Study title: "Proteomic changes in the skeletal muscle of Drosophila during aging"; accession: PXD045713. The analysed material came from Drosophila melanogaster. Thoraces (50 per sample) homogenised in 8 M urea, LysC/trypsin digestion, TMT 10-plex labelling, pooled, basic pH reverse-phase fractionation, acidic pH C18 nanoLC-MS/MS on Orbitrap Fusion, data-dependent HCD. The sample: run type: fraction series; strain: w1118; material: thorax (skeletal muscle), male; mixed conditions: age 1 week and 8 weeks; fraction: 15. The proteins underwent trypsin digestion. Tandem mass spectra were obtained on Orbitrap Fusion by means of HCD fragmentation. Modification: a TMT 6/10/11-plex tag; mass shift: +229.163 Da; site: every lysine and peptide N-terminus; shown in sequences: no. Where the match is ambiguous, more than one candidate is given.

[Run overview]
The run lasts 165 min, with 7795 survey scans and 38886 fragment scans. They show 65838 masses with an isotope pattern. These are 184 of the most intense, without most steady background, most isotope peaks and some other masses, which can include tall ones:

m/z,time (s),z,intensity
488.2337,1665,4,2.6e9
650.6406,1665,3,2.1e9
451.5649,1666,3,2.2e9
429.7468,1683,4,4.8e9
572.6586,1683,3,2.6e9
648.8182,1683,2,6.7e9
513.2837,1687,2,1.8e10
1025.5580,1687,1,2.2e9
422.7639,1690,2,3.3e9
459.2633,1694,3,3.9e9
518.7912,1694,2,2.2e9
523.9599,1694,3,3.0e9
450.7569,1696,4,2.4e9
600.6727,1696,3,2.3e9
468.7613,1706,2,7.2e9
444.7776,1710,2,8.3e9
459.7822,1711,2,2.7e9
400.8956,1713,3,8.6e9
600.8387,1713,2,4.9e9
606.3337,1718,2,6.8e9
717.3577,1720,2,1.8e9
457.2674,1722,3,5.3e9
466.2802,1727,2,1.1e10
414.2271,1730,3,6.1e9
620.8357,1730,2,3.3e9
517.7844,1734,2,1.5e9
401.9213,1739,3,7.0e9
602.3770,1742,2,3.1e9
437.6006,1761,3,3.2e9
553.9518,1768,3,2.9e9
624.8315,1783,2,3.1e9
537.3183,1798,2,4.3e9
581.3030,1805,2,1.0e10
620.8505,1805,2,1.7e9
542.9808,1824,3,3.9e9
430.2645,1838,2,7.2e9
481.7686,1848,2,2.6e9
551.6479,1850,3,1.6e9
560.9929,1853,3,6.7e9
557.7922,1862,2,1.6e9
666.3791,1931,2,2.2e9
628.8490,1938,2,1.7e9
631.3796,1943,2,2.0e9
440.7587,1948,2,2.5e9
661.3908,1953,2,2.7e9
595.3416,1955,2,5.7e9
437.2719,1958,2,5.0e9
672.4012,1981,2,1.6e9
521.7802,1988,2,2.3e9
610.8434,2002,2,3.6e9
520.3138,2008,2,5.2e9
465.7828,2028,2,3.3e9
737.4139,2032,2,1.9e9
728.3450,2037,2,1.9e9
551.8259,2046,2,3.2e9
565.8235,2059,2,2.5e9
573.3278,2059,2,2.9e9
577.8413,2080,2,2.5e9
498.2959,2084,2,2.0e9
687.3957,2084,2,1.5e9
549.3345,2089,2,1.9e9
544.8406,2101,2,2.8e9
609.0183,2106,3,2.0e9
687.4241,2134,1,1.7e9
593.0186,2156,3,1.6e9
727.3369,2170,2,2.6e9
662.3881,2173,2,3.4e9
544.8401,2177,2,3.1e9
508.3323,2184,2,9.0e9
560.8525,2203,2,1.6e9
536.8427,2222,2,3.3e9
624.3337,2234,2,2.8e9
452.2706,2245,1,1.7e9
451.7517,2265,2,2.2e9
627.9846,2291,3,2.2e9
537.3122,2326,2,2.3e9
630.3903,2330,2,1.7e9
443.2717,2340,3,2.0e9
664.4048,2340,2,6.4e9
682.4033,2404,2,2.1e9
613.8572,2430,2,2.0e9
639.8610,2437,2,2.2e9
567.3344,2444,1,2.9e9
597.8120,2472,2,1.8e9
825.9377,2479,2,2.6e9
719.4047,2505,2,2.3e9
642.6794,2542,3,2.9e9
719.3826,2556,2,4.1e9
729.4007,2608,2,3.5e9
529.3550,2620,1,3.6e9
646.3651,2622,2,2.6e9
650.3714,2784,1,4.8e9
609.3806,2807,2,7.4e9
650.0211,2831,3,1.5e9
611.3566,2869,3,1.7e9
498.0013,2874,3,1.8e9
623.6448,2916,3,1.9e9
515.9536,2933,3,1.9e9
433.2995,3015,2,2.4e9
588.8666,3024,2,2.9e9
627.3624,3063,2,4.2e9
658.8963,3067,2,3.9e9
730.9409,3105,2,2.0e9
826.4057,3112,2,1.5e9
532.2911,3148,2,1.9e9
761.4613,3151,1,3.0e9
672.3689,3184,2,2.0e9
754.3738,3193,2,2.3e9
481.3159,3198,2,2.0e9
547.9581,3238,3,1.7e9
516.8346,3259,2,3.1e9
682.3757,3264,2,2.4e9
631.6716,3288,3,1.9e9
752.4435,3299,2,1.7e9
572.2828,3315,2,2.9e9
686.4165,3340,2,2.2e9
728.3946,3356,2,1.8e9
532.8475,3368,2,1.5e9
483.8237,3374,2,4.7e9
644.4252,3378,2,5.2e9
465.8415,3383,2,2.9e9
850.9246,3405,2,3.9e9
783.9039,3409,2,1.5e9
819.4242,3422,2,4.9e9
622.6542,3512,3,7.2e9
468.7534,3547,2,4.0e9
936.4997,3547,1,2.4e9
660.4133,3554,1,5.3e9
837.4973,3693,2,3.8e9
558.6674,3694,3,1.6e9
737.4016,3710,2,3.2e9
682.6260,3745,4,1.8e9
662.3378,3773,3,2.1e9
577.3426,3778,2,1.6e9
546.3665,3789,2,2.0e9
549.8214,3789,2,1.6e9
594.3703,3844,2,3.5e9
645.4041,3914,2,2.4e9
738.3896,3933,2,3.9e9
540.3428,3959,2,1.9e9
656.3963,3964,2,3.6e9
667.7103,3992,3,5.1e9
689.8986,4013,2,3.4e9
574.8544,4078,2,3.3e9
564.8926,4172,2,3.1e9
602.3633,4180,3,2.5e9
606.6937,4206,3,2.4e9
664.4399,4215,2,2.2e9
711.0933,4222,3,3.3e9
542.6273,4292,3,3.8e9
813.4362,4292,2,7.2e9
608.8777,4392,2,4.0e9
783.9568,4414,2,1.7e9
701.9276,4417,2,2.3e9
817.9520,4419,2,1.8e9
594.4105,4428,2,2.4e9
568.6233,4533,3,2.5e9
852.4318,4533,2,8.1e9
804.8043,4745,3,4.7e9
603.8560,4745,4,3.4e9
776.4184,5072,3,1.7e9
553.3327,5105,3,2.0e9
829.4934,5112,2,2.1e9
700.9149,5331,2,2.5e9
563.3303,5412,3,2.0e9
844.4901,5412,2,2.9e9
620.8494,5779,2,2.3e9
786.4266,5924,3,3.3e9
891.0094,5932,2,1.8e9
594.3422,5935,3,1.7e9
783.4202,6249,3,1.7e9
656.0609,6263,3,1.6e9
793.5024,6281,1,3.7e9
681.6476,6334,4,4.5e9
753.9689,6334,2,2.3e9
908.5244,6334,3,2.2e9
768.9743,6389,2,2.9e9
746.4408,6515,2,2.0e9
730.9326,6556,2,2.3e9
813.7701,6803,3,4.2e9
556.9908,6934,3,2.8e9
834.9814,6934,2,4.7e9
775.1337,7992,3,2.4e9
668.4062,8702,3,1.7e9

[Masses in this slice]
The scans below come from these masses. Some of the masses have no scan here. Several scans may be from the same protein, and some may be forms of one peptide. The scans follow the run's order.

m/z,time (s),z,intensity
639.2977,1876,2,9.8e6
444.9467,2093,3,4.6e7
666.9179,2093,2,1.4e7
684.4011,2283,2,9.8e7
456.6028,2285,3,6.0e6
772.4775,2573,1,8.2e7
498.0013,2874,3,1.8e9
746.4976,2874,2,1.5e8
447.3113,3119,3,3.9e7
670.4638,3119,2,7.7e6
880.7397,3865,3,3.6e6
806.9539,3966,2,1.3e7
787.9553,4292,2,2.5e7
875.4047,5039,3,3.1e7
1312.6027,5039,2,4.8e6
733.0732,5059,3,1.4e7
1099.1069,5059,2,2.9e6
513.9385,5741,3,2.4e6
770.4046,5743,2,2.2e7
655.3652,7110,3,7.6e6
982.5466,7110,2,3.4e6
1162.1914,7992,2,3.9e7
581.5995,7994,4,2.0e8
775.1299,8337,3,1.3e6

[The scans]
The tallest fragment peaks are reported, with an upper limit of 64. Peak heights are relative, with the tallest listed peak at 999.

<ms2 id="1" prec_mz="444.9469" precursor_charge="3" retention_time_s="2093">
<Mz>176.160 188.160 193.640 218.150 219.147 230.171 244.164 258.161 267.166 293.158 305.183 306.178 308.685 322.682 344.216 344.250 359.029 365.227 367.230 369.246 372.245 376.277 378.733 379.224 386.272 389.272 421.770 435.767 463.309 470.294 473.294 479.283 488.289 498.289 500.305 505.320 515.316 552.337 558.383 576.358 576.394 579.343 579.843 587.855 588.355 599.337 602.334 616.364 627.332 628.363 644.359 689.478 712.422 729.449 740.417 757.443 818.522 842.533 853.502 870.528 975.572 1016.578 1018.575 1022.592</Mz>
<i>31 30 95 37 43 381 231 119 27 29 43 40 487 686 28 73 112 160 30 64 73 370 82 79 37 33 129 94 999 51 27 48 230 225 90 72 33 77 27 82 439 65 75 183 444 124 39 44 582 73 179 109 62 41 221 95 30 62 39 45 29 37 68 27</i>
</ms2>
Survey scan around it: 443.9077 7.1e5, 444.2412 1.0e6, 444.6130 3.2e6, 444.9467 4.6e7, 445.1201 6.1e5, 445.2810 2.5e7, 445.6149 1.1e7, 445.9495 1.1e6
ID: REEILSK - 99%
Source protein: LD28549p (Dmel\CG10973, Q95RI2)
Fragment matches: 463.309 is y2+, 322.682 is b3++, 627.332 is b3-NH3+, 576.394 is y3+, 230.171 is cleaved tag, 376.277 is y1+, 498.289 is b2-NH3+, 740.417 is b4-NH3+, 644.359 is b3+, 258.161 is b2++, 689.478 is y4+, 757.443 is b4+, 193.640 is b1++, 435.767 is b5++, 379.224 is b4++, 842.533 is a5+, 479.283 is b6++, 870.528 is b5+, 616.364 is a3+, 729.449 is a4+, 853.502 is b5-NH3+, 386.272 is b1+, 515.316 is b2+, 818.522 is y5+, 558.383 is y3-H2O+

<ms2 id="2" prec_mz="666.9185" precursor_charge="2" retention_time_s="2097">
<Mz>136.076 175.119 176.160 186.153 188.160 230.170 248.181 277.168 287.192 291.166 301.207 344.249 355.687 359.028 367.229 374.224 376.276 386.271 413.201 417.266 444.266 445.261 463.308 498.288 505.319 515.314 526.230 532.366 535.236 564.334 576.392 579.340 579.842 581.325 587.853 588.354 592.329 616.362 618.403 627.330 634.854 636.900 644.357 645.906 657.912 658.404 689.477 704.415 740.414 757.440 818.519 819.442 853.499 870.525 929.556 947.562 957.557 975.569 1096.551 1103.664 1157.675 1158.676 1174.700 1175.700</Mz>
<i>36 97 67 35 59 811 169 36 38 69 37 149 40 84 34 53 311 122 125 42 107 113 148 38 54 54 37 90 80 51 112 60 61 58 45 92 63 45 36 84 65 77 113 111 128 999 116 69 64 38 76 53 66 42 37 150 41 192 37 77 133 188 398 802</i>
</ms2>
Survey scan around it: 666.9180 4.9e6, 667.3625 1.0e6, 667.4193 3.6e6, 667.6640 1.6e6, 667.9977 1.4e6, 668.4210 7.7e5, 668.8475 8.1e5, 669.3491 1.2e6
Same neutral mass as scan 1, in a different charge state and at about the same time. Shared peaks include scan 1's b3+, b4+, b5+, y1+, y2+, y3+, y4+ and y5+.
ID: REEILSK - 99%
Source protein: LD28549p (Dmel\CG10973, Q95RI2)
Fragment matches: 658.404 is parent-NH3++, 230.170 is cleaved tag, 376.276 is y1+, 947.562 is y6+, 463.308 is y2+, 657.912 is parent-H2O++, 386.271 is b1+, 689.477 is y4+, 644.357 is b3+, 576.392 is y3+, 627.330 is b3-NH3+, 818.519 is y5+, 853.499 is b5-NH3+, 740.414 is b4-NH3+, 515.314 is b2+, 616.362 is a3+, 870.525 is b5+, 957.557 is b6+, 757.440 is b4+, 498.288 is b2-NH3+, 929.556 is y6-H2O+

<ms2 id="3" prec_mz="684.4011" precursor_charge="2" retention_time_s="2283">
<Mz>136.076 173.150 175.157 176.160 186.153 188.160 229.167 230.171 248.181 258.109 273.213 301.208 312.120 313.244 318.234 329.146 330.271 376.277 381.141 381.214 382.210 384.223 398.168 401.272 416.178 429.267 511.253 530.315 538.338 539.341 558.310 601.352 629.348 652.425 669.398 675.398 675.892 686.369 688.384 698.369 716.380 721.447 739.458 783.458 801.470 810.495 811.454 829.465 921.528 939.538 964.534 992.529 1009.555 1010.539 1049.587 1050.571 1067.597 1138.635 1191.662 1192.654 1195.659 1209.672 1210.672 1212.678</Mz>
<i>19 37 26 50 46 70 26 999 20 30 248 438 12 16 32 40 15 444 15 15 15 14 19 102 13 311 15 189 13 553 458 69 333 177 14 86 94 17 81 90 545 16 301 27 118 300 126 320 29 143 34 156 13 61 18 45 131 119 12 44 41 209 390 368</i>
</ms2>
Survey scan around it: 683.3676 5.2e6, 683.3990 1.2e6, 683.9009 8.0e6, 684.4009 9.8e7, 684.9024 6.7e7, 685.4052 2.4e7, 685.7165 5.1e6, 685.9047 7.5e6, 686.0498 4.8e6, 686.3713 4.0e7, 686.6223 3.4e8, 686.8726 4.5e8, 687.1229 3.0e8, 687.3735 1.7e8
ID: AQEASIYK - 99%
Source protein: 2-hydroxyacyl-CoA lyase (Hacl, Q7K3B7)
Fragment matches: 230.171 is cleaved tag, 539.341 is y2+, 716.380 is b5+, 558.310 is b3+, 376.277 is y1+, 301.208 is b1+, 629.348 is b4+, 829.465 is b6+, 429.267 is b2+, 739.458 is y4+, 810.495 is y5+, 273.213 is a1+, 530.315 is a3+, 652.425 is y3+, 992.529 is b7+, 939.538 is y6+, 1067.597 is y7+, 811.454 is b6-H2O+, 801.470 is a6+, 401.272 is a2+, 675.892 is parent-NH3++, 698.369 is b5-H2O+, 675.398 is parent-H2O++, 688.384 is a5+, 601.352 is a4+, 1050.571 is y7-NH3+, 329.146 is internal QEA, 964.534 is a7+, 258.109 is internal QE, 921.528 is y6-H2O+, 136.076 is immonium Y, 1049.587 is y7-H2O+, 721.447 is y4-H2O+, 416.178 is internal QEAS

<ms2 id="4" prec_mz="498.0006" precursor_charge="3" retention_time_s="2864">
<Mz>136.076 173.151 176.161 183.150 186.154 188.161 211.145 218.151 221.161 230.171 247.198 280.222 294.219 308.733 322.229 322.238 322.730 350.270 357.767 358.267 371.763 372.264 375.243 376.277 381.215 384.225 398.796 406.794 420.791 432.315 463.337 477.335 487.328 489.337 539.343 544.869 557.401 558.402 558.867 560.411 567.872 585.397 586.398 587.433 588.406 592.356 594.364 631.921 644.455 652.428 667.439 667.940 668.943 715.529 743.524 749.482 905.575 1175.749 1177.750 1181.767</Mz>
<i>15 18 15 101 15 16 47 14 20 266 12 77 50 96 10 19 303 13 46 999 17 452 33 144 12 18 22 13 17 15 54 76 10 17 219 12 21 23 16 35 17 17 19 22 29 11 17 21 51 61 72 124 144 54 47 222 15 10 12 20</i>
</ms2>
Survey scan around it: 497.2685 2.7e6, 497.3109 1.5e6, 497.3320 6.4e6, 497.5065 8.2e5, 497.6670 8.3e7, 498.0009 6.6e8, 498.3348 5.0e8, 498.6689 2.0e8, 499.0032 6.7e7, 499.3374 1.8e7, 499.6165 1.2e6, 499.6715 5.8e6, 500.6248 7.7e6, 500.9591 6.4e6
ID: KGVPLYK - 99%
Source protein: Enolase (Eno, P15007)
Fragment matches: 358.267 is y1-H2O+, 372.264 is b3++, 322.730 is b2++, 230.171 is cleaved tag, 749.482 is y4+, 539.343 is y2+, 376.277 is y1+, 183.150 is internal PL-CO, 477.335 is b5++, 652.428 is y3+, 715.529 is a3+, 644.455 is b2+, 294.219 is b1++, 211.145 is internal PL, 743.524 is b3+, 375.243 is y4++, 587.433 is b1+, 420.791 is b4++, 558.867 is b6++, 136.076 is immonium Y, 905.575 is y6+

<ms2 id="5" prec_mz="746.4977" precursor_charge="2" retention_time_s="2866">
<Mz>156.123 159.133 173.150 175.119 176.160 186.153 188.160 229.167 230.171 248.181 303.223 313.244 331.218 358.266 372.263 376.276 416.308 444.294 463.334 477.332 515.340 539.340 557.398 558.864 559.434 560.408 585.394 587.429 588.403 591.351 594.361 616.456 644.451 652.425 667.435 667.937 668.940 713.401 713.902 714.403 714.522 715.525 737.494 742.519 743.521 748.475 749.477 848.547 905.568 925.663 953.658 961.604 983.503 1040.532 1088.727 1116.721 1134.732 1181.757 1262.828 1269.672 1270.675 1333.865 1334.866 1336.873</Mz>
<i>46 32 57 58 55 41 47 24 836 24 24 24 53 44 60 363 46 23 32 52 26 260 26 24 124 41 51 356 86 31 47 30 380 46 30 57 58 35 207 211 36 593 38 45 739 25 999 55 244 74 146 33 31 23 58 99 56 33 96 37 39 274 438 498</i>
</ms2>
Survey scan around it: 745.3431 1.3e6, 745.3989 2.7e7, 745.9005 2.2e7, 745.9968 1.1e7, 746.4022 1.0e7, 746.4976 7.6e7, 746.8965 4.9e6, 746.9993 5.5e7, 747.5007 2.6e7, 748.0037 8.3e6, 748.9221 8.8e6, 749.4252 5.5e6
Same neutral mass as scan 4, at another charge and at about the same time. Shared peaks include that scan's b3+, b5++, b6++, y1+, y2+, y3+, y4+ and y6+.
ID: KGVPLYK - 99%
Source protein: Enolase (Eno, P15007)
Fragment matches: 749.477 is y4+, 230.171 is cleaved tag, 743.521 is b3+, 715.525 is a3+, 644.451 is b2+, 376.276 is y1+, 587.429 is b1+, 539.340 is y2+, 905.568 is y6+, 953.658 is b5+, 559.434 is a1+, 1116.721 is b6+, 925.663 is a5+, 1088.727 is a6+, 848.547 is y5+, 477.332 is b5++, 652.425 is y3+, 358.266 is y1-H2O+, 737.494 is parent-H2O++, 616.456 is a2+, 558.864 is b6++

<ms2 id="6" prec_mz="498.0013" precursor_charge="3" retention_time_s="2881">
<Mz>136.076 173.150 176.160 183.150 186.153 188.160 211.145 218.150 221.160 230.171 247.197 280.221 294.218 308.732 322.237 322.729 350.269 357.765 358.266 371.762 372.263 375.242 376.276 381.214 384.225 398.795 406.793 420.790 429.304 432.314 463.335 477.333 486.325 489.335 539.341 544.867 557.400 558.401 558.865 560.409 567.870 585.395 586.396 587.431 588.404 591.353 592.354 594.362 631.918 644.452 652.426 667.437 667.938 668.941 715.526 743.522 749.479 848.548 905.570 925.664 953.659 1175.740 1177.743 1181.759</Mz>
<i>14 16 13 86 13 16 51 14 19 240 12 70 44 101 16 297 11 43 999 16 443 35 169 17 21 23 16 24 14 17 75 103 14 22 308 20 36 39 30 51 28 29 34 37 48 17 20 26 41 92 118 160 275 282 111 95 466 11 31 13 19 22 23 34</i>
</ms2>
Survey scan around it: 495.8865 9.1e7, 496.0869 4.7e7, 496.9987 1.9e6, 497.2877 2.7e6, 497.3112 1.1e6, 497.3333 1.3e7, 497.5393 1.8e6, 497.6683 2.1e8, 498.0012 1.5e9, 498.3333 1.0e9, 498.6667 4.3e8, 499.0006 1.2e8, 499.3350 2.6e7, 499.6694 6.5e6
Same neutral mass as scan 5, in a different charge state and at about the same time. Recurring here: scan 5's b5++, b6++, y1+, y2+, y3+, y4+, y5+ and y6+.
ID: KGVPLYK - 99%
Source protein: Enolase (Eno, P15007)
Fragment matches: 358.266 is y1-H2O+, 749.479 is y4+, 372.263 is b3++, 539.341 is y2+, 322.729 is b2++, 230.171 is cleaved tag, 376.276 is y1+, 652.426 is y3+, 715.526 is a3+, 477.333 is b5++, 743.522 is b3+, 644.452 is b2+, 183.150 is internal PL-CO, 211.145 is internal PL, 294.218 is b1++, 587.431 is b1+, 375.242 is y4++, 905.570 is y6+, 558.865 is b6++, 420.790 is b4++, 953.659 is b5+, 136.076 is immonium Y, 925.664 is a5+, 848.548 is y5+

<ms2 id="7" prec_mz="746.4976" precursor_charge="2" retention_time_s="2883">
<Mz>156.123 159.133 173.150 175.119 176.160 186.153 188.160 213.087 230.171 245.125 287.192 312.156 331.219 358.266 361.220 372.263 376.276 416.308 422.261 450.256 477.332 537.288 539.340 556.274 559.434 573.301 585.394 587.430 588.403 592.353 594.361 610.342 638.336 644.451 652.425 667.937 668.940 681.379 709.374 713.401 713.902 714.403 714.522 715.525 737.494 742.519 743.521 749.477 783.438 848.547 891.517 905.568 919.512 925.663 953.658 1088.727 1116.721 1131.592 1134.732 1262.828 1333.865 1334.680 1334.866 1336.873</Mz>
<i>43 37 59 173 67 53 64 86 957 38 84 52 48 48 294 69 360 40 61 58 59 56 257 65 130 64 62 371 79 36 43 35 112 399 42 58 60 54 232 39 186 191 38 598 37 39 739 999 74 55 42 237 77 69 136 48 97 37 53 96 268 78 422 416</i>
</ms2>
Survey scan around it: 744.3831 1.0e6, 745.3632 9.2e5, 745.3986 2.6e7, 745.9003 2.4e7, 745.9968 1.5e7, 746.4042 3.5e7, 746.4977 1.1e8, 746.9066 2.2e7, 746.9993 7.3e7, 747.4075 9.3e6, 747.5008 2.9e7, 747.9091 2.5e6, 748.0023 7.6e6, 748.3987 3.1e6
The same precursor as scan 5 and at about the same time. The peaks in common include that scan's b5++, b6+, y1+, y2+, y3+, y4+, y5+ and y6+.
ID: KGVPLYK - 99%
Source protein: Enolase (Eno, P15007)
Fragment matches: 749.477 is y4+, 230.171 is cleaved tag, 743.521 is b3+, 715.525 is a3+, 644.451 is b2+, 587.430 is b1+, 376.276 is y1+, 539.340 is y2+, 905.568 is y6+, 953.658 is b5+, 559.434 is a1+, 1116.721 is b6+, 925.663 is a5+, 477.332 is b5++, 848.547 is y5+, 358.266 is y1-H2O+, 1088.727 is a6+, 652.425 is y3+, 737.494 is parent-H2O++

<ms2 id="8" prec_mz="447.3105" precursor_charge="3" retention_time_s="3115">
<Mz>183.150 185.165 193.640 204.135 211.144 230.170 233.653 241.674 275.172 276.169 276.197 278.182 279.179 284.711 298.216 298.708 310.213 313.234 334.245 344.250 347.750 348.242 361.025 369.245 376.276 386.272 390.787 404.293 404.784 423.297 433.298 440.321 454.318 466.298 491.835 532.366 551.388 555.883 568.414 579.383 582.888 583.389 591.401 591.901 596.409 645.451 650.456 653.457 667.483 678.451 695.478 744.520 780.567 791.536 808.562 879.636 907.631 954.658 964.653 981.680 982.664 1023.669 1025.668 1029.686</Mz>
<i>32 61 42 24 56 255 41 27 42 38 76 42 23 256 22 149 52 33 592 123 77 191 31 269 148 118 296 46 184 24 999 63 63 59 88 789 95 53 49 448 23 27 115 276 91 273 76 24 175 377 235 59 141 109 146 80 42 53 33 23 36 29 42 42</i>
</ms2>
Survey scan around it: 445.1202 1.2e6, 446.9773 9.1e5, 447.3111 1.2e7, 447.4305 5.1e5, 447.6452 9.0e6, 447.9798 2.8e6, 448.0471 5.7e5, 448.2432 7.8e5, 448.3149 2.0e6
ID: RPLVIVGK - 99%
Source protein: 2-hydroxyacyl-CoA lyase (Hacl, Q7K3B7)
Fragment matches: 433.298 is y2+, 532.366 is y3+, 579.383 is b3-NH3+, 678.451 is b4-NH3+, 645.451 is y4+, 230.170 is cleaved tag, 695.478 is b4+, 348.242 is b4++, 404.784 is b5++, 667.483 is a4+, 298.708 is b3++, 376.276 is y1+, 808.562 is b5+, 780.567 is a5+, 386.272 is b1+, 791.536 is b5-NH3+, 596.409 is b3+, 879.636 is a6+, 454.318 is b6++, 466.298 is b2-NH3+, 744.520 is y5+, 211.144 is internal PL, 954.658 is y7+, 310.213 is internal PLV, 568.414 is a3+, 193.640 is b1++, 907.631 is b6+, 233.653 is b2-NH3++, 964.653 is b7+, 183.150 is internal PL-CO, 423.297 is internal PLVI

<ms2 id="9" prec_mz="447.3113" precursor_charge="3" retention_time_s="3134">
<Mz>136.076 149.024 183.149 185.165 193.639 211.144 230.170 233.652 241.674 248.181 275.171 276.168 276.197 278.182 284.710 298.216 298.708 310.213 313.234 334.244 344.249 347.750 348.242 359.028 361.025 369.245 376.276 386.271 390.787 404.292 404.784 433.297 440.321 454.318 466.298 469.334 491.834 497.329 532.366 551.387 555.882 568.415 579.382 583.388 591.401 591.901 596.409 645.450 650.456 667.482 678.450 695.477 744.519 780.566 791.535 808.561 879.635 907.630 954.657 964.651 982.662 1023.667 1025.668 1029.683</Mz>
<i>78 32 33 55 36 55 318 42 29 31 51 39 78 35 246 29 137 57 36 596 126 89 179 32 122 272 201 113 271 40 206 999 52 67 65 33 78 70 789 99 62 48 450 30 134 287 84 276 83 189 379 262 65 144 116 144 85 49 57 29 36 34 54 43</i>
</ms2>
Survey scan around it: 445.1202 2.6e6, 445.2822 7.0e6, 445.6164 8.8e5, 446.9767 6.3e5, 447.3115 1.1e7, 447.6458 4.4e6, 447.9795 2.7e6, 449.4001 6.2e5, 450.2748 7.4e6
The same precursor as scan 8 and at about the same time. Shared peaks include that scan's b6++, b7+, y1+, y2+, y3+, y4+, y5+ and y7+.
ID: RPLVIVGK - 99%
Source protein: 2-hydroxyacyl-CoA lyase (Hacl, Q7K3B7)
Fragment matches: 433.297 is y2+, 532.366 is y3+, 579.382 is b3-NH3+, 678.450 is b4-NH3+, 230.170 is cleaved tag, 645.450 is y4+, 695.477 is b4+, 404.784 is b5++, 376.276 is y1+, 667.482 is a4+, 348.242 is b4++, 780.566 is a5+, 808.561 is b5+, 298.708 is b3++, 791.535 is b5-NH3+, 386.271 is b1+, 879.635 is a6+, 596.409 is b3+, 454.318 is b6++, 466.298 is b2-NH3+, 744.519 is y5+, 954.657 is y7+, 310.213 is internal PLV, 211.144 is internal PL, 907.630 is b6+, 568.415 is a3+, 233.652 is b2-NH3++, 193.639 is b1++, 183.149 is internal PL-CO, 964.651 is b7+

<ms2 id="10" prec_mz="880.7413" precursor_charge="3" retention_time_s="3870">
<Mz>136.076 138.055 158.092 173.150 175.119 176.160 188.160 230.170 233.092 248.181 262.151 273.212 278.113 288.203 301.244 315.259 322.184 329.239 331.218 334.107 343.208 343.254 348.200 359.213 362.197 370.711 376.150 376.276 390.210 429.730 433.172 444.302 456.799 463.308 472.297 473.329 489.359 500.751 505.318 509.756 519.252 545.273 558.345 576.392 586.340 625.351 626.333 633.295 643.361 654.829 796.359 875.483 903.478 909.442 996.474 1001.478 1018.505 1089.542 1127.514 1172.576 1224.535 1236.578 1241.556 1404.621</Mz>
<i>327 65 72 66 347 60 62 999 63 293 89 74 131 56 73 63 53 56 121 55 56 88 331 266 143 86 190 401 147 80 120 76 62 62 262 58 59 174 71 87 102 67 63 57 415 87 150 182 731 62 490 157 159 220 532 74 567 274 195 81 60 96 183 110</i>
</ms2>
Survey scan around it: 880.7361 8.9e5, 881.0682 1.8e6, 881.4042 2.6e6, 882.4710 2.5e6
ID: EINGPYDAM[+15.9949]YNMSIYNEQSR - 90%
Source protein: FI19804p1 (CG10550-RB, I0E2K0)
Fragment matches: 230.170 is cleaved tag, 643.361 is b4+, 1018.505 is b7+, 996.474 is y8+, 796.359 is y6+, 586.340 is b3+, 175.119 is y1+, 136.076 is immonium Y, 1089.542 is b8+, 359.213 is b1+, 472.297 is b2+, 909.442 is y7+, 1127.514 is y9+, 376.150 is internal PYD, 1241.556 is y10+, 633.295 is y5+, 903.478 is b6+, 875.483 is a6+, 626.333 is b4-NH3+, 390.210 is y3+, 278.113 is internal YN, 331.218 is a1+, 433.172 is internal GPYD, 1404.621 is y11+, 519.252 is y4+, 1236.578 is b9+, 262.151 is y2+, 625.351 is b4-H2O+, 1172.576 is b9-CH4SO+, 444.302 is a2+, 1001.478 is b7-NH3+, 158.092 is y1-NH3+, 558.345 is a3+, 1224.535 is y10-NH3+, 334.107 is internal DAM[+15.9949]

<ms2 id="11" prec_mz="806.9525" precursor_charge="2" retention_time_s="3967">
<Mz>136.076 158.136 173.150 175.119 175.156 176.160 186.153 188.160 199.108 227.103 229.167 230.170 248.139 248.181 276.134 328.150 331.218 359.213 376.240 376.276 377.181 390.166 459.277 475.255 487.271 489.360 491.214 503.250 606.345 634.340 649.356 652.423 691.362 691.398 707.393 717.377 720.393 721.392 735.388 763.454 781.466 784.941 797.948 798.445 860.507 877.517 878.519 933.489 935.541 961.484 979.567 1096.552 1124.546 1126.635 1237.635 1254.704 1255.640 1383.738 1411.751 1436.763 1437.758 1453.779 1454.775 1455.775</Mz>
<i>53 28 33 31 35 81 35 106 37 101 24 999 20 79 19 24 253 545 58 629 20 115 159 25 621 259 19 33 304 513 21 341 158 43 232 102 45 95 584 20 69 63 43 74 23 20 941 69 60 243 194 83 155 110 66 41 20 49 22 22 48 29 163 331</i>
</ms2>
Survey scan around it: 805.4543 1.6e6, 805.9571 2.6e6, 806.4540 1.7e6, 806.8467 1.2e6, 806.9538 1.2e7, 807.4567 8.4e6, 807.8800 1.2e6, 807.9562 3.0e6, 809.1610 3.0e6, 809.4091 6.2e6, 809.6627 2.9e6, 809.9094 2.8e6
ID: EQFTPEYLK - 99%
Source protein: Glutathione S transferase D10, isoform A (GstD10, Q9VGA1)
Fragment matches: 230.170 is cleaved tag, 878.519 is y5+, 376.276 is y1+, 487.271 is b2+, 735.388 is b4+, 359.213 is b1+, 634.340 is b3+, 652.423 is y3+, 606.345 is a3+, 489.360 is y2+, 331.218 is a1+, 961.484 is b6+, 707.393 is a4+, 979.567 is y6+, 459.277 is a2+, 1124.546 is b7+, 390.166 is internal PEY, 1126.635 is y7+, 717.377 is b4-H2O+, 227.103 is internal PE, 1096.552 is a7+, 798.445 is parent-NH3++, 781.466 is y4+, 933.489 is a6+, 1237.635 is b8+, 136.076 is immonium Y, 797.948 is parent-H2O++, 1254.704 is y8+, 199.108 is internal TP, 503.250 is internal PEYL, 328.150 is internal TPE, 860.507 is y5-H2O+, 248.139 is internal QF-CO, 763.454 is y4-H2O+, 377.181 is internal QFT, 491.214 is internal TPEY, 276.134 is internal QF

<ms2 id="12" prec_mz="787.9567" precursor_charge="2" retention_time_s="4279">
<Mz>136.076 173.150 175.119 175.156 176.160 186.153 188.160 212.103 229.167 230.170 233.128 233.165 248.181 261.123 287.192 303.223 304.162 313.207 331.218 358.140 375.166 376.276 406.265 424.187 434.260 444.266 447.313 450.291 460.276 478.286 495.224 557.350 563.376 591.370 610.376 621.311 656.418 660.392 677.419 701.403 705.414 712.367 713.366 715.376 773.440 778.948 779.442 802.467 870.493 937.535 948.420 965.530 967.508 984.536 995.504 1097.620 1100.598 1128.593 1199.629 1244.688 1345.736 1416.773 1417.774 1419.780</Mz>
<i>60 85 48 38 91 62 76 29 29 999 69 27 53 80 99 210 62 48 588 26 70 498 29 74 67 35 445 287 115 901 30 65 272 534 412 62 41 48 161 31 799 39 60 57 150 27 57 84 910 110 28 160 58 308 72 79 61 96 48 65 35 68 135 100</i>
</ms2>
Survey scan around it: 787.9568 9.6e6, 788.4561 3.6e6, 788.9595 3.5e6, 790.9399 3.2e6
ID: TFINPYYAK - 99%
Source protein: FI19804p1 (CG10550-RB, I0E2K0)
Fragment matches: 230.170 is cleaved tag, 870.493 is y5+, 478.286 is b2+, 705.414 is b4+, 331.218 is b1+, 591.370 is b3+, 376.276 is y1+, 447.313 is y2+, 610.376 is y3+, 984.536 is y6+, 450.291 is a2+, 563.376 is a3+, 303.223 is a1+, 677.419 is a4+, 965.530 is b6+, 773.440 is y4+, 460.276 is b2-H2O+, 937.535 is a6+, 1128.593 is b7+, 802.467 is b5+, 261.123 is internal PY, 1097.620 is y7+, 424.187 is internal PYY, 375.166 is internal NPY, 233.128 is internal PY-CO, 1244.688 is y8+, 1100.598 is a7+, 136.076 is immonium Y, 967.508 is y6-NH3+, 779.442 is parent-NH3++, 1199.629 is b8+, 495.224 is internal PYYA, 212.103 is internal NP, 778.948 is parent-H2O++

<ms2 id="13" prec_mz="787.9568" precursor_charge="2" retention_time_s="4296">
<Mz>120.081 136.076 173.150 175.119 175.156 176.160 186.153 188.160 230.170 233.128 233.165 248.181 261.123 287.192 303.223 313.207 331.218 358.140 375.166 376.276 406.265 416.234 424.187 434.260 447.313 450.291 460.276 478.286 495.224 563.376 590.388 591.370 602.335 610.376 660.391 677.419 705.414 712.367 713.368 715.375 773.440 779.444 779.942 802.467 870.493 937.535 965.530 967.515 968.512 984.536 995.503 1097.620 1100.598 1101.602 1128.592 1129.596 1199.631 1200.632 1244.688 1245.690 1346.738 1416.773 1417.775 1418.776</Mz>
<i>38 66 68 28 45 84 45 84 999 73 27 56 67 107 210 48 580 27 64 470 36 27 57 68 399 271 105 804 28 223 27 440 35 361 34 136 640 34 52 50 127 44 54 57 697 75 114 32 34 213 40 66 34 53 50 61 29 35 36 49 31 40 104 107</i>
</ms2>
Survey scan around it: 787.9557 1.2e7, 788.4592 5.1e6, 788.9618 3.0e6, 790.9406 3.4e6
The same precursor as scan 12 and at about the same time. Recurring here: scan 12's y1+, y2+, y3+, y4+, y5+, y6+, y7+ and y8+.
ID: TFINPYYAK - 99%
Source protein: FI19804p1 (CG10550-RB, I0E2K0)
Fragment matches: 230.170 is cleaved tag, 478.286 is b2+, 870.493 is y5+, 705.414 is b4+, 331.218 is b1+, 376.276 is y1+, 591.370 is b3+, 447.313 is y2+, 610.376 is y3+, 450.291 is a2+, 563.376 is a3+, 984.536 is y6+, 303.223 is a1+, 677.419 is a4+, 773.440 is y4+, 965.530 is b6+, 460.276 is b2-H2O+, 937.535 is a6+, 233.128 is internal PY-CO, 261.123 is internal PY, 136.076 is immonium Y, 1097.620 is y7+, 375.166 is internal NPY, 1129.596 is b7+ M+1, 802.467 is b5+, 424.187 is internal PYY, 779.942 is parent-NH3++ M+1, 1128.592 is b7+, 1245.690 is y8+ M+1, 779.444 is parent-NH3++, 120.081 is immonium F, 1244.688 is y8+, 1200.632 is b8+ M+1, 968.512 is y6-NH3+ M+1, 1100.598 is a7+, 967.515 is y6-NH3+, 1199.631 is b8+, 495.224 is internal PYYA

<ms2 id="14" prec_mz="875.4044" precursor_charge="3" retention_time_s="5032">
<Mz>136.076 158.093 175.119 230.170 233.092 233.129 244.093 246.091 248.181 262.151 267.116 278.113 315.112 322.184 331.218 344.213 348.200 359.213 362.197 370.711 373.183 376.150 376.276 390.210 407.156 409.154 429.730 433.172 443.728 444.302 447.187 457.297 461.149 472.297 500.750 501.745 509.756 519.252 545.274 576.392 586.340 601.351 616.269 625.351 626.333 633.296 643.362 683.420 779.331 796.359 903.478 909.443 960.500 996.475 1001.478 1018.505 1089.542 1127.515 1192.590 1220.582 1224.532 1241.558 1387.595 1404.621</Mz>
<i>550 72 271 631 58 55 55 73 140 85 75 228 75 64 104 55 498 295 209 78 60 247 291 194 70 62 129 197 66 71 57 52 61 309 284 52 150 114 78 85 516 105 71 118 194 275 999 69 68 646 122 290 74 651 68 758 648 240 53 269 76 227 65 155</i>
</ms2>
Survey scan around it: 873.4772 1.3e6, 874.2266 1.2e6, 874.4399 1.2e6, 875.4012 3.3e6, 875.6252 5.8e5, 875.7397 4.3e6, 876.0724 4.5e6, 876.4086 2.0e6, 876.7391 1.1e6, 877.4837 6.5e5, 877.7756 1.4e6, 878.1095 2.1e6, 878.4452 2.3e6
Compared with scan 10, this peptide measures about 16.01 Da lighter. Recurring here: scan 10's y4+, y5+, y6+, y7+, y8+, y9+, y10+ and y11+. Moved by the same mass: scan 10's b9+ to 1220.582.
ID: EINGPYDAMYNMSIYNEQSR - 99%
Source protein: FI19804p1 (CG10550-RB, I0E2K0)
Fragment matches: 643.362 is b4+, 1018.505 is b7+, 996.475 is y8+, 1089.542 is b8+, 796.359 is y6+, 230.170 is cleaved tag, 136.076 is immonium Y, 586.340 is b3+, 472.297 is b2+, 359.213 is b1+, 909.443 is y7+, 633.296 is y5+, 175.119 is y1+, 1220.582 is b9+, 376.150 is internal PYD, 1127.515 is y9+, 278.113 is internal YN, 1241.558 is y10+, 433.172 is internal GPYD, 626.333 is b4-NH3+, 390.210 is y3+, 1404.621 is y11+, 903.478 is b6+, 625.351 is b4-H2O+, 519.252 is y4+, 331.218 is a1+, 262.151 is y2+, 1224.532 is y10-NH3+, 246.091 is internal NM, 158.093 is y1-NH3+, 444.302 is a2+, 616.269 is y5-NH3+, 407.156 is internal YNE, 779.331 is y6-NH3+, 1001.478 is b7-NH3+, 1387.595 is y11-NH3+, 409.154 is internal MYN, 373.183 is y3-NH3+, 447.187 is internal PYDA, 244.093 is internal NE, 1192.590 is a9+

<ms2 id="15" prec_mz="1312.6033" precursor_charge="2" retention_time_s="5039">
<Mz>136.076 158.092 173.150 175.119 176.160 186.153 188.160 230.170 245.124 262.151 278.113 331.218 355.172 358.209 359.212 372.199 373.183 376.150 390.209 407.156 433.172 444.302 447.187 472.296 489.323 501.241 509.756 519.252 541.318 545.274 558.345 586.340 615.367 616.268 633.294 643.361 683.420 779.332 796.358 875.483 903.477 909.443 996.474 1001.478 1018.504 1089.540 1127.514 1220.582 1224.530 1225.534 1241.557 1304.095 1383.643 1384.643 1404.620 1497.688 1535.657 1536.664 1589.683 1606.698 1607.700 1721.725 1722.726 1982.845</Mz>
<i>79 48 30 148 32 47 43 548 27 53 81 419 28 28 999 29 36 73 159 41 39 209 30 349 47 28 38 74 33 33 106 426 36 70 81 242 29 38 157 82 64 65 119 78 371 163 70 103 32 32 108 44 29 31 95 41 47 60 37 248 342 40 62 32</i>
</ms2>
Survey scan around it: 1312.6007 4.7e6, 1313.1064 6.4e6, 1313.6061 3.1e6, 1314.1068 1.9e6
The same neutral mass as scan 14, at another charge and at about the same time. Shared peaks include that scan's y4+, y5+, y6+, y7+, y8+, y9+, y10+ and y11+.
ID: EINGPYDAMYNMSIYNEQSR - 99%
Source protein: FI19804p1 (CG10550-RB, I0E2K0)
Fragment matches: 359.212 is b1+, 230.170 is cleaved tag, 586.340 is b3+, 331.218 is a1+, 1018.504 is b7+, 472.296 is b2+, 1607.700 is y13+ M+1, 1606.698 is y13+, 643.361 is b4+, 444.302 is a2+, 1089.540 is b8+, 390.209 is y3+, 796.358 is y6+, 175.119 is y1+, 996.474 is y8+, 1241.557 is y10+, 558.345 is a3+, 1220.582 is b9+, 1404.620 is y11+, 875.483 is a6+, 278.113 is internal YN, 633.294 is y5+, 136.076 is immonium Y, 1001.478 is b7-NH3+, 519.252 is y4+, 376.150 is internal PYD, 1127.514 is y9+, 616.268 is y5-NH3+, 909.443 is y7+, 903.477 is b6+, 1722.726 is y14+ M+1, 1536.664 is y12+ M+1, 262.151 is y2+, 158.092 is y1-NH3+, 1535.657 is y12+, 1304.095 is parent-NH3++, 407.156 is internal YNE, 1497.688 is b11+, 1721.725 is y14+, 433.172 is internal GPYD, 779.332 is y6-NH3+, 1589.683 is y13-NH3+, 373.183 is y3-NH3+, 615.367 is a4+, 1224.530 is y10-NH3+, 1225.534 is y10-NH3+ M+1, 1384.643 is b10+ M+1, 447.187 is internal PYDA, 372.199 is y3-H2O+, 1383.643 is b10+, 501.241 is y4-H2O+, 245.124 is y2-NH3+

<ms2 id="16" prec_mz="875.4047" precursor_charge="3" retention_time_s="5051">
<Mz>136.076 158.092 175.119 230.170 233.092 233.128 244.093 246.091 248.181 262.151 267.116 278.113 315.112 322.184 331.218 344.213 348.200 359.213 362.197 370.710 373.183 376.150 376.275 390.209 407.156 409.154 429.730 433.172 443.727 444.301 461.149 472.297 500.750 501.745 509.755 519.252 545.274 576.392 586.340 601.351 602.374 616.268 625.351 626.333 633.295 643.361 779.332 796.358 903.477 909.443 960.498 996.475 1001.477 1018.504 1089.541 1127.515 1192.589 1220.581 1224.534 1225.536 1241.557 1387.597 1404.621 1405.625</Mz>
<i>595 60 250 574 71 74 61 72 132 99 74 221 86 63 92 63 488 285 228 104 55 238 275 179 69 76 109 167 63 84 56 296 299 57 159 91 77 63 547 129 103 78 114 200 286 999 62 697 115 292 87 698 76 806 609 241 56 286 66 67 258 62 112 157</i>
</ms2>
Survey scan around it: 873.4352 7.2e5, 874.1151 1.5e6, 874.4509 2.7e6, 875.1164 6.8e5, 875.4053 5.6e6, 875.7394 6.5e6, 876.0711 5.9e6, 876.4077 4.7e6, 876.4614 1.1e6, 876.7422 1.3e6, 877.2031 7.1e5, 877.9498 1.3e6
The same neutral mass as scan 15, at another charge and at about the same time. Recurring here: scan 15's y4+, y5+, y6+, y7+, y8+, y9+, y10+ and y11+.
ID: EINGPYDAMYNMSIYNEQSR - 99%
Source protein: FI19804p1 (CG10550-RB, I0E2K0)
Fragment matches: 643.361 is b4+, 1018.504 is b7+, 996.475 is y8+, 796.358 is y6+, 1089.541 is b8+, 136.076 is immonium Y, 230.170 is cleaved tag, 586.340 is b3+, 472.297 is b2+, 909.443 is y7+, 1220.581 is b9+, 633.295 is y5+, 359.213 is b1+, 1241.557 is y10+, 175.119 is y1+, 1127.515 is y9+, 376.150 is internal PYD, 278.113 is internal YN, 626.333 is b4-NH3+, 390.209 is y3+, 433.172 is internal GPYD, 1405.625 is y11+ M+1, 903.477 is b6+, 625.351 is b4-H2O+, 1404.621 is y11+, 262.151 is y2+, 331.218 is a1+, 519.252 is y4+, 444.301 is a2+, 616.268 is y5-NH3+, 409.154 is internal MYN, 1001.477 is b7-NH3+, 246.091 is internal NM, 407.156 is internal YNE, 1225.536 is y10-NH3+ M+1, 1224.534 is y10-NH3+, 779.332 is y6-NH3+, 1387.597 is y11-NH3+, 244.093 is internal NE, 158.092 is y1-NH3+, 1192.589 is a9+, 373.183 is y3-NH3+

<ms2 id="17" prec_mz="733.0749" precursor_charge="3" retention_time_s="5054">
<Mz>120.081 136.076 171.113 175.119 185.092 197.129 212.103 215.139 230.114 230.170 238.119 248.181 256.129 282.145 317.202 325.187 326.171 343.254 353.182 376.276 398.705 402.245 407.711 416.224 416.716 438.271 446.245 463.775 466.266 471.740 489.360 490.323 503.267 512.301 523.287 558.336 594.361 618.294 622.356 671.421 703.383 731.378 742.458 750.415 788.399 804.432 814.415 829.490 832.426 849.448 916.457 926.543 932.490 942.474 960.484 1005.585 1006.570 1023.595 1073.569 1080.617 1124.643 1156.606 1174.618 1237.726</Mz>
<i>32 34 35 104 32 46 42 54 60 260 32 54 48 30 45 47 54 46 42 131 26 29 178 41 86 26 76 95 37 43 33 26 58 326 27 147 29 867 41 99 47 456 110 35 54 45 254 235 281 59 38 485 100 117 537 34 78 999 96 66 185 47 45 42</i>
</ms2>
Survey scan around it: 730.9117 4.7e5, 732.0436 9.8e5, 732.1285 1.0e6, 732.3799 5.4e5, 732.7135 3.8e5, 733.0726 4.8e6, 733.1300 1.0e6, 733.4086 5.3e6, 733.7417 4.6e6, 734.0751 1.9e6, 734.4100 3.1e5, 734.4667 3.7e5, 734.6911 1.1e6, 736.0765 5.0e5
ID: SEGDLTQITPPSALGVQVR - 99%
Source protein: 2-hydroxyacyl-CoA lyase (Hacl, Q7K3B7)
Fragment matches: 1023.595 is y10+, 618.294 is b4+, 960.484 is b7+, 926.543 is y9+, 731.378 is b5+, 512.301 is y10++, 832.426 is b6+, 230.170 is cleaved tag, 814.415 is b6-H2O+, 829.490 is y8+, 1124.643 is y11+, 558.336 is y5+, 942.474 is b7-H2O+, 742.458 is y7+, 175.119 is y1+, 932.490 is y18-NH3++, 671.421 is y6+, 1073.569 is b8+, 463.775 is y9++, 1006.570 is y10-NH3+, 446.245 is b2+, 230.114 is internal TQ, 503.267 is b3+, 215.139 is internal LT, 256.129 is internal PSA, 703.383 is a5+, 1156.606 is b9-H2O+, 197.129 is internal LT-H2O, 317.202 is b1+, 1174.618 is b9+, 804.432 is a6+, 353.182 is internal PPSA, 1237.726 is y12+, 212.103 is internal TQ-H2O, 466.266 is internal PPSAL, 171.113 is internal LG, 1005.585 is y10-H2O+, 185.092 is internal PS, 238.119 is internal PSA-H2O, 282.145 is internal PPS, 402.245 is y3+, 523.287 is internal PPSALG

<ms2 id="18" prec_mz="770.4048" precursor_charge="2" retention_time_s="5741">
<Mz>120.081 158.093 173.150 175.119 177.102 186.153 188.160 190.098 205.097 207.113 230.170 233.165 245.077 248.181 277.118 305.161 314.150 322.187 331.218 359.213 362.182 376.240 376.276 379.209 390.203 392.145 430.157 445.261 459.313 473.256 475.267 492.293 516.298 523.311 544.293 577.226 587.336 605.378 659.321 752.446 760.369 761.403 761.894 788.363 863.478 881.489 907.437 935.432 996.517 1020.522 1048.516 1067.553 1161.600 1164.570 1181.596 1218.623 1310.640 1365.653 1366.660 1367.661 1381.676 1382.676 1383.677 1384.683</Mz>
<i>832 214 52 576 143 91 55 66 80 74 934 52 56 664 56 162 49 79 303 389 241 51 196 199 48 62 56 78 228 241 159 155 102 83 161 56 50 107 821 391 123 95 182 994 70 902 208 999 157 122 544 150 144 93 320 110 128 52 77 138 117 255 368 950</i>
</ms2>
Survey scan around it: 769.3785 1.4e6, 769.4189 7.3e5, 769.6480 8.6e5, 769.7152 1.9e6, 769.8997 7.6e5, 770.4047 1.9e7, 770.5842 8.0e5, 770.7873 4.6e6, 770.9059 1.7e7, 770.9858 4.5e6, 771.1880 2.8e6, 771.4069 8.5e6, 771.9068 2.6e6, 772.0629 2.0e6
ID: ENADEFLLGFR - 99%
Source protein: Alanine--glyoxylate aminotransferase 2-like (CG8745, Q9VU95)
Fragment matches: 935.432 is b6+, 788.363 is b5+, 230.170 is cleaved tag, 881.489 is y7+, 120.081 is immonium F, 659.321 is b4+, 175.119 is y1+, 1048.516 is b7+, 752.446 is y6+, 359.213 is b1+, 1181.596 is y10+, 331.218 is a1+, 473.256 is b2+, 362.182 is y3-NH3+, 158.093 is y1-NH3+, 907.437 is a6+, 379.209 is y3+, 761.894 is parent-NH3++, 305.161 is y2-NH3+, 544.293 is b3+, 475.267 is y4-NH3+, 996.517 is y8+, 492.293 is y4+, 1067.553 is y9+, 1161.600 is b8+, 177.102 is internal GF-CO, 760.369 is a5+, 1020.522 is a7+, 1218.623 is b9+, 605.378 is y5+, 516.298 is a3+, 761.403 is parent-H2O++, 1164.570 is y10-NH3+, 205.097 is internal GF, 322.187 is y2+, 445.261 is a2+, 863.478 is y7-H2O+, 392.145 is internal DEF, 277.118 is internal EF, 245.077 is internal DE, 430.157 is internal NADE, 390.203 is internal EFL

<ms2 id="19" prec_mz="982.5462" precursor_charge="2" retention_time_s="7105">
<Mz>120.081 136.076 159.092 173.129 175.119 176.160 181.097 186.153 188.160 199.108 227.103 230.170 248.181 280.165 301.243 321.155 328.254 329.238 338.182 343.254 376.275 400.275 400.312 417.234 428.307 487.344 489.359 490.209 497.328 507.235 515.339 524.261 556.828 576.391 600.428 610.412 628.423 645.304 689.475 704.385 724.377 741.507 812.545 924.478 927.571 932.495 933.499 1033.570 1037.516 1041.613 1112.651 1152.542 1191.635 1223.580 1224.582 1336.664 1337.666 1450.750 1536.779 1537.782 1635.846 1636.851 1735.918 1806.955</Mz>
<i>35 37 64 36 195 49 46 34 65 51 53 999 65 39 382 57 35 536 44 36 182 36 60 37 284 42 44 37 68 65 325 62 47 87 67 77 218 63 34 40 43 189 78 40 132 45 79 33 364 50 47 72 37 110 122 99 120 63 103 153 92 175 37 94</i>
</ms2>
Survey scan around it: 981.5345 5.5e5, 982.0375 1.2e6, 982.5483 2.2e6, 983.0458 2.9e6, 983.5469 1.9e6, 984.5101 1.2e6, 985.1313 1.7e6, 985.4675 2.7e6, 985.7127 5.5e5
ID: VVSLLADNAQSIWYR - 99%
Source protein: Nuclear pore complex protein Nup154 (Nup154, Q9V463)
Fragment matches: 230.170 is cleaved tag, 329.238 is b1+, 301.243 is a1+, 1037.516 is y8+, 515.339 is b3+, 428.307 is b2+, 628.423 is b4+, 175.119 is y1+, 741.507 is b5+, 1636.851 is y14+ M+1, 1537.782 is y13+ M+1, 927.571 is b7+, 1224.582 is y10+ M+1, 1337.666 is y11+ M+1, 1223.580 is y10+, 1536.779 is y13+, 1336.664 is y11+, 1635.846 is y14+, 812.545 is b6+, 610.412 is b4-H2O+, 1152.542 is y9+, 497.328 is b3-H2O+, 600.428 is a4+, 507.235 is y3-NH3+, 159.092 is immonium W, 524.261 is y3+, 400.312 is a2+, 321.155 is y2-NH3+, 1041.613 is b8+, 1112.651 is b9+, 338.182 is y2+, 724.377 is y5+, 487.344 is a3+, 136.076 is immonium Y

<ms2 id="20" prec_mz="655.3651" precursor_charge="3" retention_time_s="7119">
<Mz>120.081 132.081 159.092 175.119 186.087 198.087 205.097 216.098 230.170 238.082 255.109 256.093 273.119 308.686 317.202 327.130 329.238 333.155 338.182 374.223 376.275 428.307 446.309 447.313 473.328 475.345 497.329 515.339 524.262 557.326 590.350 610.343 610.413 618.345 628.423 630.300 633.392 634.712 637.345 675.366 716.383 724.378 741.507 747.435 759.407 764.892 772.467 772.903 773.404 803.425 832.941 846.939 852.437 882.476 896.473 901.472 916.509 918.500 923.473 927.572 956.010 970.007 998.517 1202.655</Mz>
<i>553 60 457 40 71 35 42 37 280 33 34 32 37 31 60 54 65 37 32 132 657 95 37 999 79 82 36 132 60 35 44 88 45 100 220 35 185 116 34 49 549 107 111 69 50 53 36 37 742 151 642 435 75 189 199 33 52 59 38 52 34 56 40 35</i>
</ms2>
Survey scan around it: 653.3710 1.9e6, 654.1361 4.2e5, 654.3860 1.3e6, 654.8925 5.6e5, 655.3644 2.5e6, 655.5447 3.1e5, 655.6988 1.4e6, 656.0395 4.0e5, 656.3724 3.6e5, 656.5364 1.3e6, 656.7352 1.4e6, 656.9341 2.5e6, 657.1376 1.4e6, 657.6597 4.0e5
Same neutral mass as scan 19, in a different charge state and at about the same time. Shared peaks include scan 19's b3+, b4+, b5+, b7+, y1+, y2+, y3+ and y5+.
ID: VVSLLADNAQSIWYR - 99%
Source protein: Nuclear pore complex protein Nup154 (Nup154, Q9V463)
Fragment matches: 159.092 is immonium W, 230.170 is cleaved tag, 628.423 is b4+, 515.339 is b3+, 741.507 is b5+, 724.378 is y5+, 428.307 is b2+, 852.437 is y6+, 329.238 is b1+, 524.262 is y3+, 927.572 is b7+, 610.413 is b4-H2O+, 175.119 is y1+, 923.473 is y7+, 497.329 is b3-H2O+, 637.345 is y4+, 338.182 is y2+

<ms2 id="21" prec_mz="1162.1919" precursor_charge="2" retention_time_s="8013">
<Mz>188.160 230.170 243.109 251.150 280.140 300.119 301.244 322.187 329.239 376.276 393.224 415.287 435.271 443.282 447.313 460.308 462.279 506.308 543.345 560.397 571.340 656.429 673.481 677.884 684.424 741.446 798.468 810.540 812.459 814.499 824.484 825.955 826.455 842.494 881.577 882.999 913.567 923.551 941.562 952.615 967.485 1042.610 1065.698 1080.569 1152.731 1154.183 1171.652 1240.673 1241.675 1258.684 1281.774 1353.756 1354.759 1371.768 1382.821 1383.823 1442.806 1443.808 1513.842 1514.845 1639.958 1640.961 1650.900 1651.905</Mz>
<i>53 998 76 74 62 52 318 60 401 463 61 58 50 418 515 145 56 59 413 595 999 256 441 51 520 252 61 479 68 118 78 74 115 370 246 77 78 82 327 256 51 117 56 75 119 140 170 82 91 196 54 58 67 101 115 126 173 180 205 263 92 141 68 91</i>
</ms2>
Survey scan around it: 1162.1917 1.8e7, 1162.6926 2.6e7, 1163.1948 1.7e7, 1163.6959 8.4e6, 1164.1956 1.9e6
ID: VNQIGTVTESIAAHLLAK - 99%
Source protein: Enolase (Eno, P15007)
Fragment matches: 571.340 is b3+, 230.170 is cleaved tag, 560.397 is y3+, 684.424 is b4+, 447.313 is y2+, 810.540 is y5+, 376.276 is y1+, 673.481 is y4+, 443.282 is b2+, 543.345 is a3+, 329.239 is b1+, 842.494 is b6+, 941.562 is b7+, 301.244 is a1+, 1514.845 is b13+ M+1, 952.615 is y7+, 656.429 is a4+, 741.446 is b5+, 881.577 is y6+, 1513.842 is b13+, 1258.684 is b10+, 1443.808 is b12+ M+1, 1442.806 is b12+, 1171.652 is b9+, 1640.961 is y14+ M+1, 1383.823 is y11+ M+1, 1152.731 is y9+, 814.499 is a6+, 1042.610 is b8+, 826.455 is b14++ M+1, 1382.821 is y11+, 1371.768 is b11+, 1639.958 is y14+, 1651.905 is b14+ M+1, 1241.675 is b10-H2O+ M+1, 1240.673 is b10-H2O+, 923.551 is b7-H2O+, 824.484 is b6-H2O+, 913.567 is a7+, 243.109 is internal NQ, 251.150 is internal HL, 825.955 is b14++, 1650.900 is b14+, 1354.759 is b11-H2O+ M+1, 280.140 is internal AAH, 393.224 is internal IAAH, 322.187 is internal AHL, 1353.756 is b11-H2O+, 415.287 is a2+, 1065.698 is y8+, 1281.774 is y10+, 435.271 is internal AHLL

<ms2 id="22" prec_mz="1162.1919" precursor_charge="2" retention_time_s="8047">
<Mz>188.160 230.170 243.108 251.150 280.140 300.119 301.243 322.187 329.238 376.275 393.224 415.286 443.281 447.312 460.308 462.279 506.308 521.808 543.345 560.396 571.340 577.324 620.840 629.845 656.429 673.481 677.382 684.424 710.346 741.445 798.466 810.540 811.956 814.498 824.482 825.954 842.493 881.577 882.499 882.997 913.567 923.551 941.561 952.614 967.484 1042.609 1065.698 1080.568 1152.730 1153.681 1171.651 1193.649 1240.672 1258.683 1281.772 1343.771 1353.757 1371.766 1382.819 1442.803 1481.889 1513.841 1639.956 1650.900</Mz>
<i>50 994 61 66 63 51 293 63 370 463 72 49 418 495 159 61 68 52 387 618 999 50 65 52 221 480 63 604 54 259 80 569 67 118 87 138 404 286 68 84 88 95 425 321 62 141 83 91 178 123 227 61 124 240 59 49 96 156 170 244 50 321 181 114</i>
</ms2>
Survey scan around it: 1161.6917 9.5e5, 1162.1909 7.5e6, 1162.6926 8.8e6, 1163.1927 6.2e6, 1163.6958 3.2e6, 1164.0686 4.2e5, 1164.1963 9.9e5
Same precursor as scan 21. Shared peaks include that scan's y5+, y6+, y7+, y8+, y9+, y10+, y11+ and y14+.
ID: VNQIGTVTESIAAHLLAK - 99%
Source protein: Enolase (Eno, P15007)
Fragment matches: 571.340 is b3+, 230.170 is cleaved tag, 560.396 is y3+, 684.424 is b4+, 810.540 is y5+, 447.312 is y2+, 673.481 is y4+, 376.275 is y1+, 941.561 is b7+, 443.281 is b2+, 842.493 is b6+, 543.345 is a3+, 329.238 is b1+, 952.614 is y7+, 1513.841 is b13+, 301.243 is a1+, 881.577 is y6+, 741.445 is b5+, 1442.803 is b12+, 1258.683 is b10+, 1171.651 is b9+, 656.429 is a4+, 1639.956 is y14+, 1152.730 is y9+, 1382.819 is y11+, 1371.766 is b11+, 1042.609 is b8+, 825.954 is b14++, 1240.672 is b10-H2O+, 1153.681 is parent-NH3++, 814.498 is a6+, 1650.900 is b14+, 1353.757 is b11-H2O+, 923.551 is b7-H2O+, 913.567 is a7+, 824.482 is b6-H2O+, 882.997 is b15++ M+1, 1065.698 is y8+, 393.224 is internal IAAH, 882.499 is b15++, 251.150 is internal HL, 322.187 is internal AHL, 280.140 is internal AAH, 243.108 is internal NQ, 1281.772 is y10+, 1481.889 is y12+, 1343.771 is a11+, 415.286 is a2+

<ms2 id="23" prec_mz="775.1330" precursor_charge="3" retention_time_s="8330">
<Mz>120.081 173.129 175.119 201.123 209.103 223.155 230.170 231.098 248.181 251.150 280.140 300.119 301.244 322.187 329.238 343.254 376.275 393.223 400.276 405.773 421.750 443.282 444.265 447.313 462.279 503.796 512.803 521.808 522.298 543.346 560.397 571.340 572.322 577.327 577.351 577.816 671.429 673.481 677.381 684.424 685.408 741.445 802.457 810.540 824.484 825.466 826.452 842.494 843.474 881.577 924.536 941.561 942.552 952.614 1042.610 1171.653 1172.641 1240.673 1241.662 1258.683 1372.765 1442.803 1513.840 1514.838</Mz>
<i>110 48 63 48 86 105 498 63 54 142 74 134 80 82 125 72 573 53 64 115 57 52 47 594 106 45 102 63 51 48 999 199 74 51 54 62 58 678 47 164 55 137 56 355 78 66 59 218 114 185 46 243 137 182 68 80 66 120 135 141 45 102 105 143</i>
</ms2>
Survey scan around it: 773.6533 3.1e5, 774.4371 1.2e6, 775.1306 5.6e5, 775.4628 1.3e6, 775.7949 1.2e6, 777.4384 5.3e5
The same neutral mass as scan 21, in a different charge state, but 5 min later. Recurring here: that scan's b13+, y1+, y2+, y3+, y4+, y5+, y6+ and y7+.
ID: VNQIGTVTESIAAHLLAK - 99%
Source protein: Enolase (Eno, P15007)
Fragment matches: 560.397 is y3+, 673.481 is y4+, 447.313 is y2+, 376.275 is y1+, 230.170 is cleaved tag, 810.540 is y5+, 941.561 is b7+, 842.494 is b6+, 571.340 is b3+, 881.577 is y6+, 952.614 is y7+, 684.424 is b4+, 1514.838 is b13+ M+1, 251.150 is internal HL, 1258.683 is b10+, 741.445 is b5+, 1241.662 is b10-NH3+, 329.238 is b1+, 1240.673 is b10-H2O+, 405.773 is y5++, 223.155 is internal HL-CO, 1513.840 is b13+, 1442.803 is b12+, 209.103 is internal AH, 322.187 is internal AHL, 301.244 is a1+, 1171.653 is b9+, 824.484 is b6-H2O+, 280.140 is internal AAH, 1042.610 is b8+, 825.466 is b6-NH3+, 231.098 is internal TE, 393.223 is internal IAAH, 443.282 is b2+, 173.129 is internal TV-CO, 543.346 is a3+, 201.123 is internal TV, 924.536 is b7-NH3+

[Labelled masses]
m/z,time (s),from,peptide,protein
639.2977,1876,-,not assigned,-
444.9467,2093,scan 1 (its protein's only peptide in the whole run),REEILSK,LD28549p (Q95RI2) (rests on one peptide)
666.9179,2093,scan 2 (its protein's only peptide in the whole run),REEILSK,LD28549p (Q95RI2) (rests on one peptide)
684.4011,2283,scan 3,AQEASIYK,Hacl
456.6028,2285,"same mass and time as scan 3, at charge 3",AQEASIYK,Hacl
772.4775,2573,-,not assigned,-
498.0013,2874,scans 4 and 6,KGVPLYK,Eno
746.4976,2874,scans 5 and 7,KGVPLYK,Eno
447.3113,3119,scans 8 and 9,RPLVIVGK,Hacl
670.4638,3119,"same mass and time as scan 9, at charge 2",RPLVIVGK,Hacl
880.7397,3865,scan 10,EINGPYDAM[+15.9949]YNMSIYNEQSR,FI19804p1 (I0E2K0)
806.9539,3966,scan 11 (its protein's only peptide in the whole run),EQFTPEYLK,GstD10 (rests on one peptide)
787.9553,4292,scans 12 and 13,TFINPYYAK,FI19804p1 (I0E2K0)
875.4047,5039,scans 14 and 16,EINGPYDAMYNMSIYNEQSR,FI19804p1 (I0E2K0)
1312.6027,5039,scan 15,EINGPYDAMYNMSIYNEQSR,FI19804p1 (I0E2K0)
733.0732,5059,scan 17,SEGDLTQITPPSALGVQVR,Hacl
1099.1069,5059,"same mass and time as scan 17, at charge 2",SEGDLTQITPPSALGVQVR,Hacl
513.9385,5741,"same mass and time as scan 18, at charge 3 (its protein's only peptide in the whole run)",ENADEFLLGFR,CG8745 (rests on one peptide)
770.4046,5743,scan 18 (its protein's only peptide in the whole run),ENADEFLLGFR,CG8745 (rests on one peptide)
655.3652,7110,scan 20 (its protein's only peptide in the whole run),VVSLLADNAQSIWYR,Nup154 (rests on one peptide)
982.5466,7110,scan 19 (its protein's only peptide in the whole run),VVSLLADNAQSIWYR,Nup154 (rests on one peptide)
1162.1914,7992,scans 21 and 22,VNQIGTVTESIAAHLLAK,Eno
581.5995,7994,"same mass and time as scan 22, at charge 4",VNQIGTVTESIAAHLLAK,Eno
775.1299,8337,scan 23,VNQIGTVTESIAAHLLAK,Eno

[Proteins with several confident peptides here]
- Scans 3, 8, 9 and 17: 3 peptides of 2-hydroxyacyl-CoA lyase (Hacl, Q7K3B7). These scans cover residues 169-176, 205-212 and 489-507 of its 568 residues.
- Scans 4, 5, 6, 7, 21, 22 and 23: 2 peptides of Enolase (Eno, P15007). These scans cover residues 193-199 and 412-429 of its 500 residues.
- Scans 10, 12, 13, 14, 15 and 16: 2 peptides of FI19804p1 (CG10550-RB, I0E2K0). These scans cover residues 209-228 and 421-429 of its 447 residues.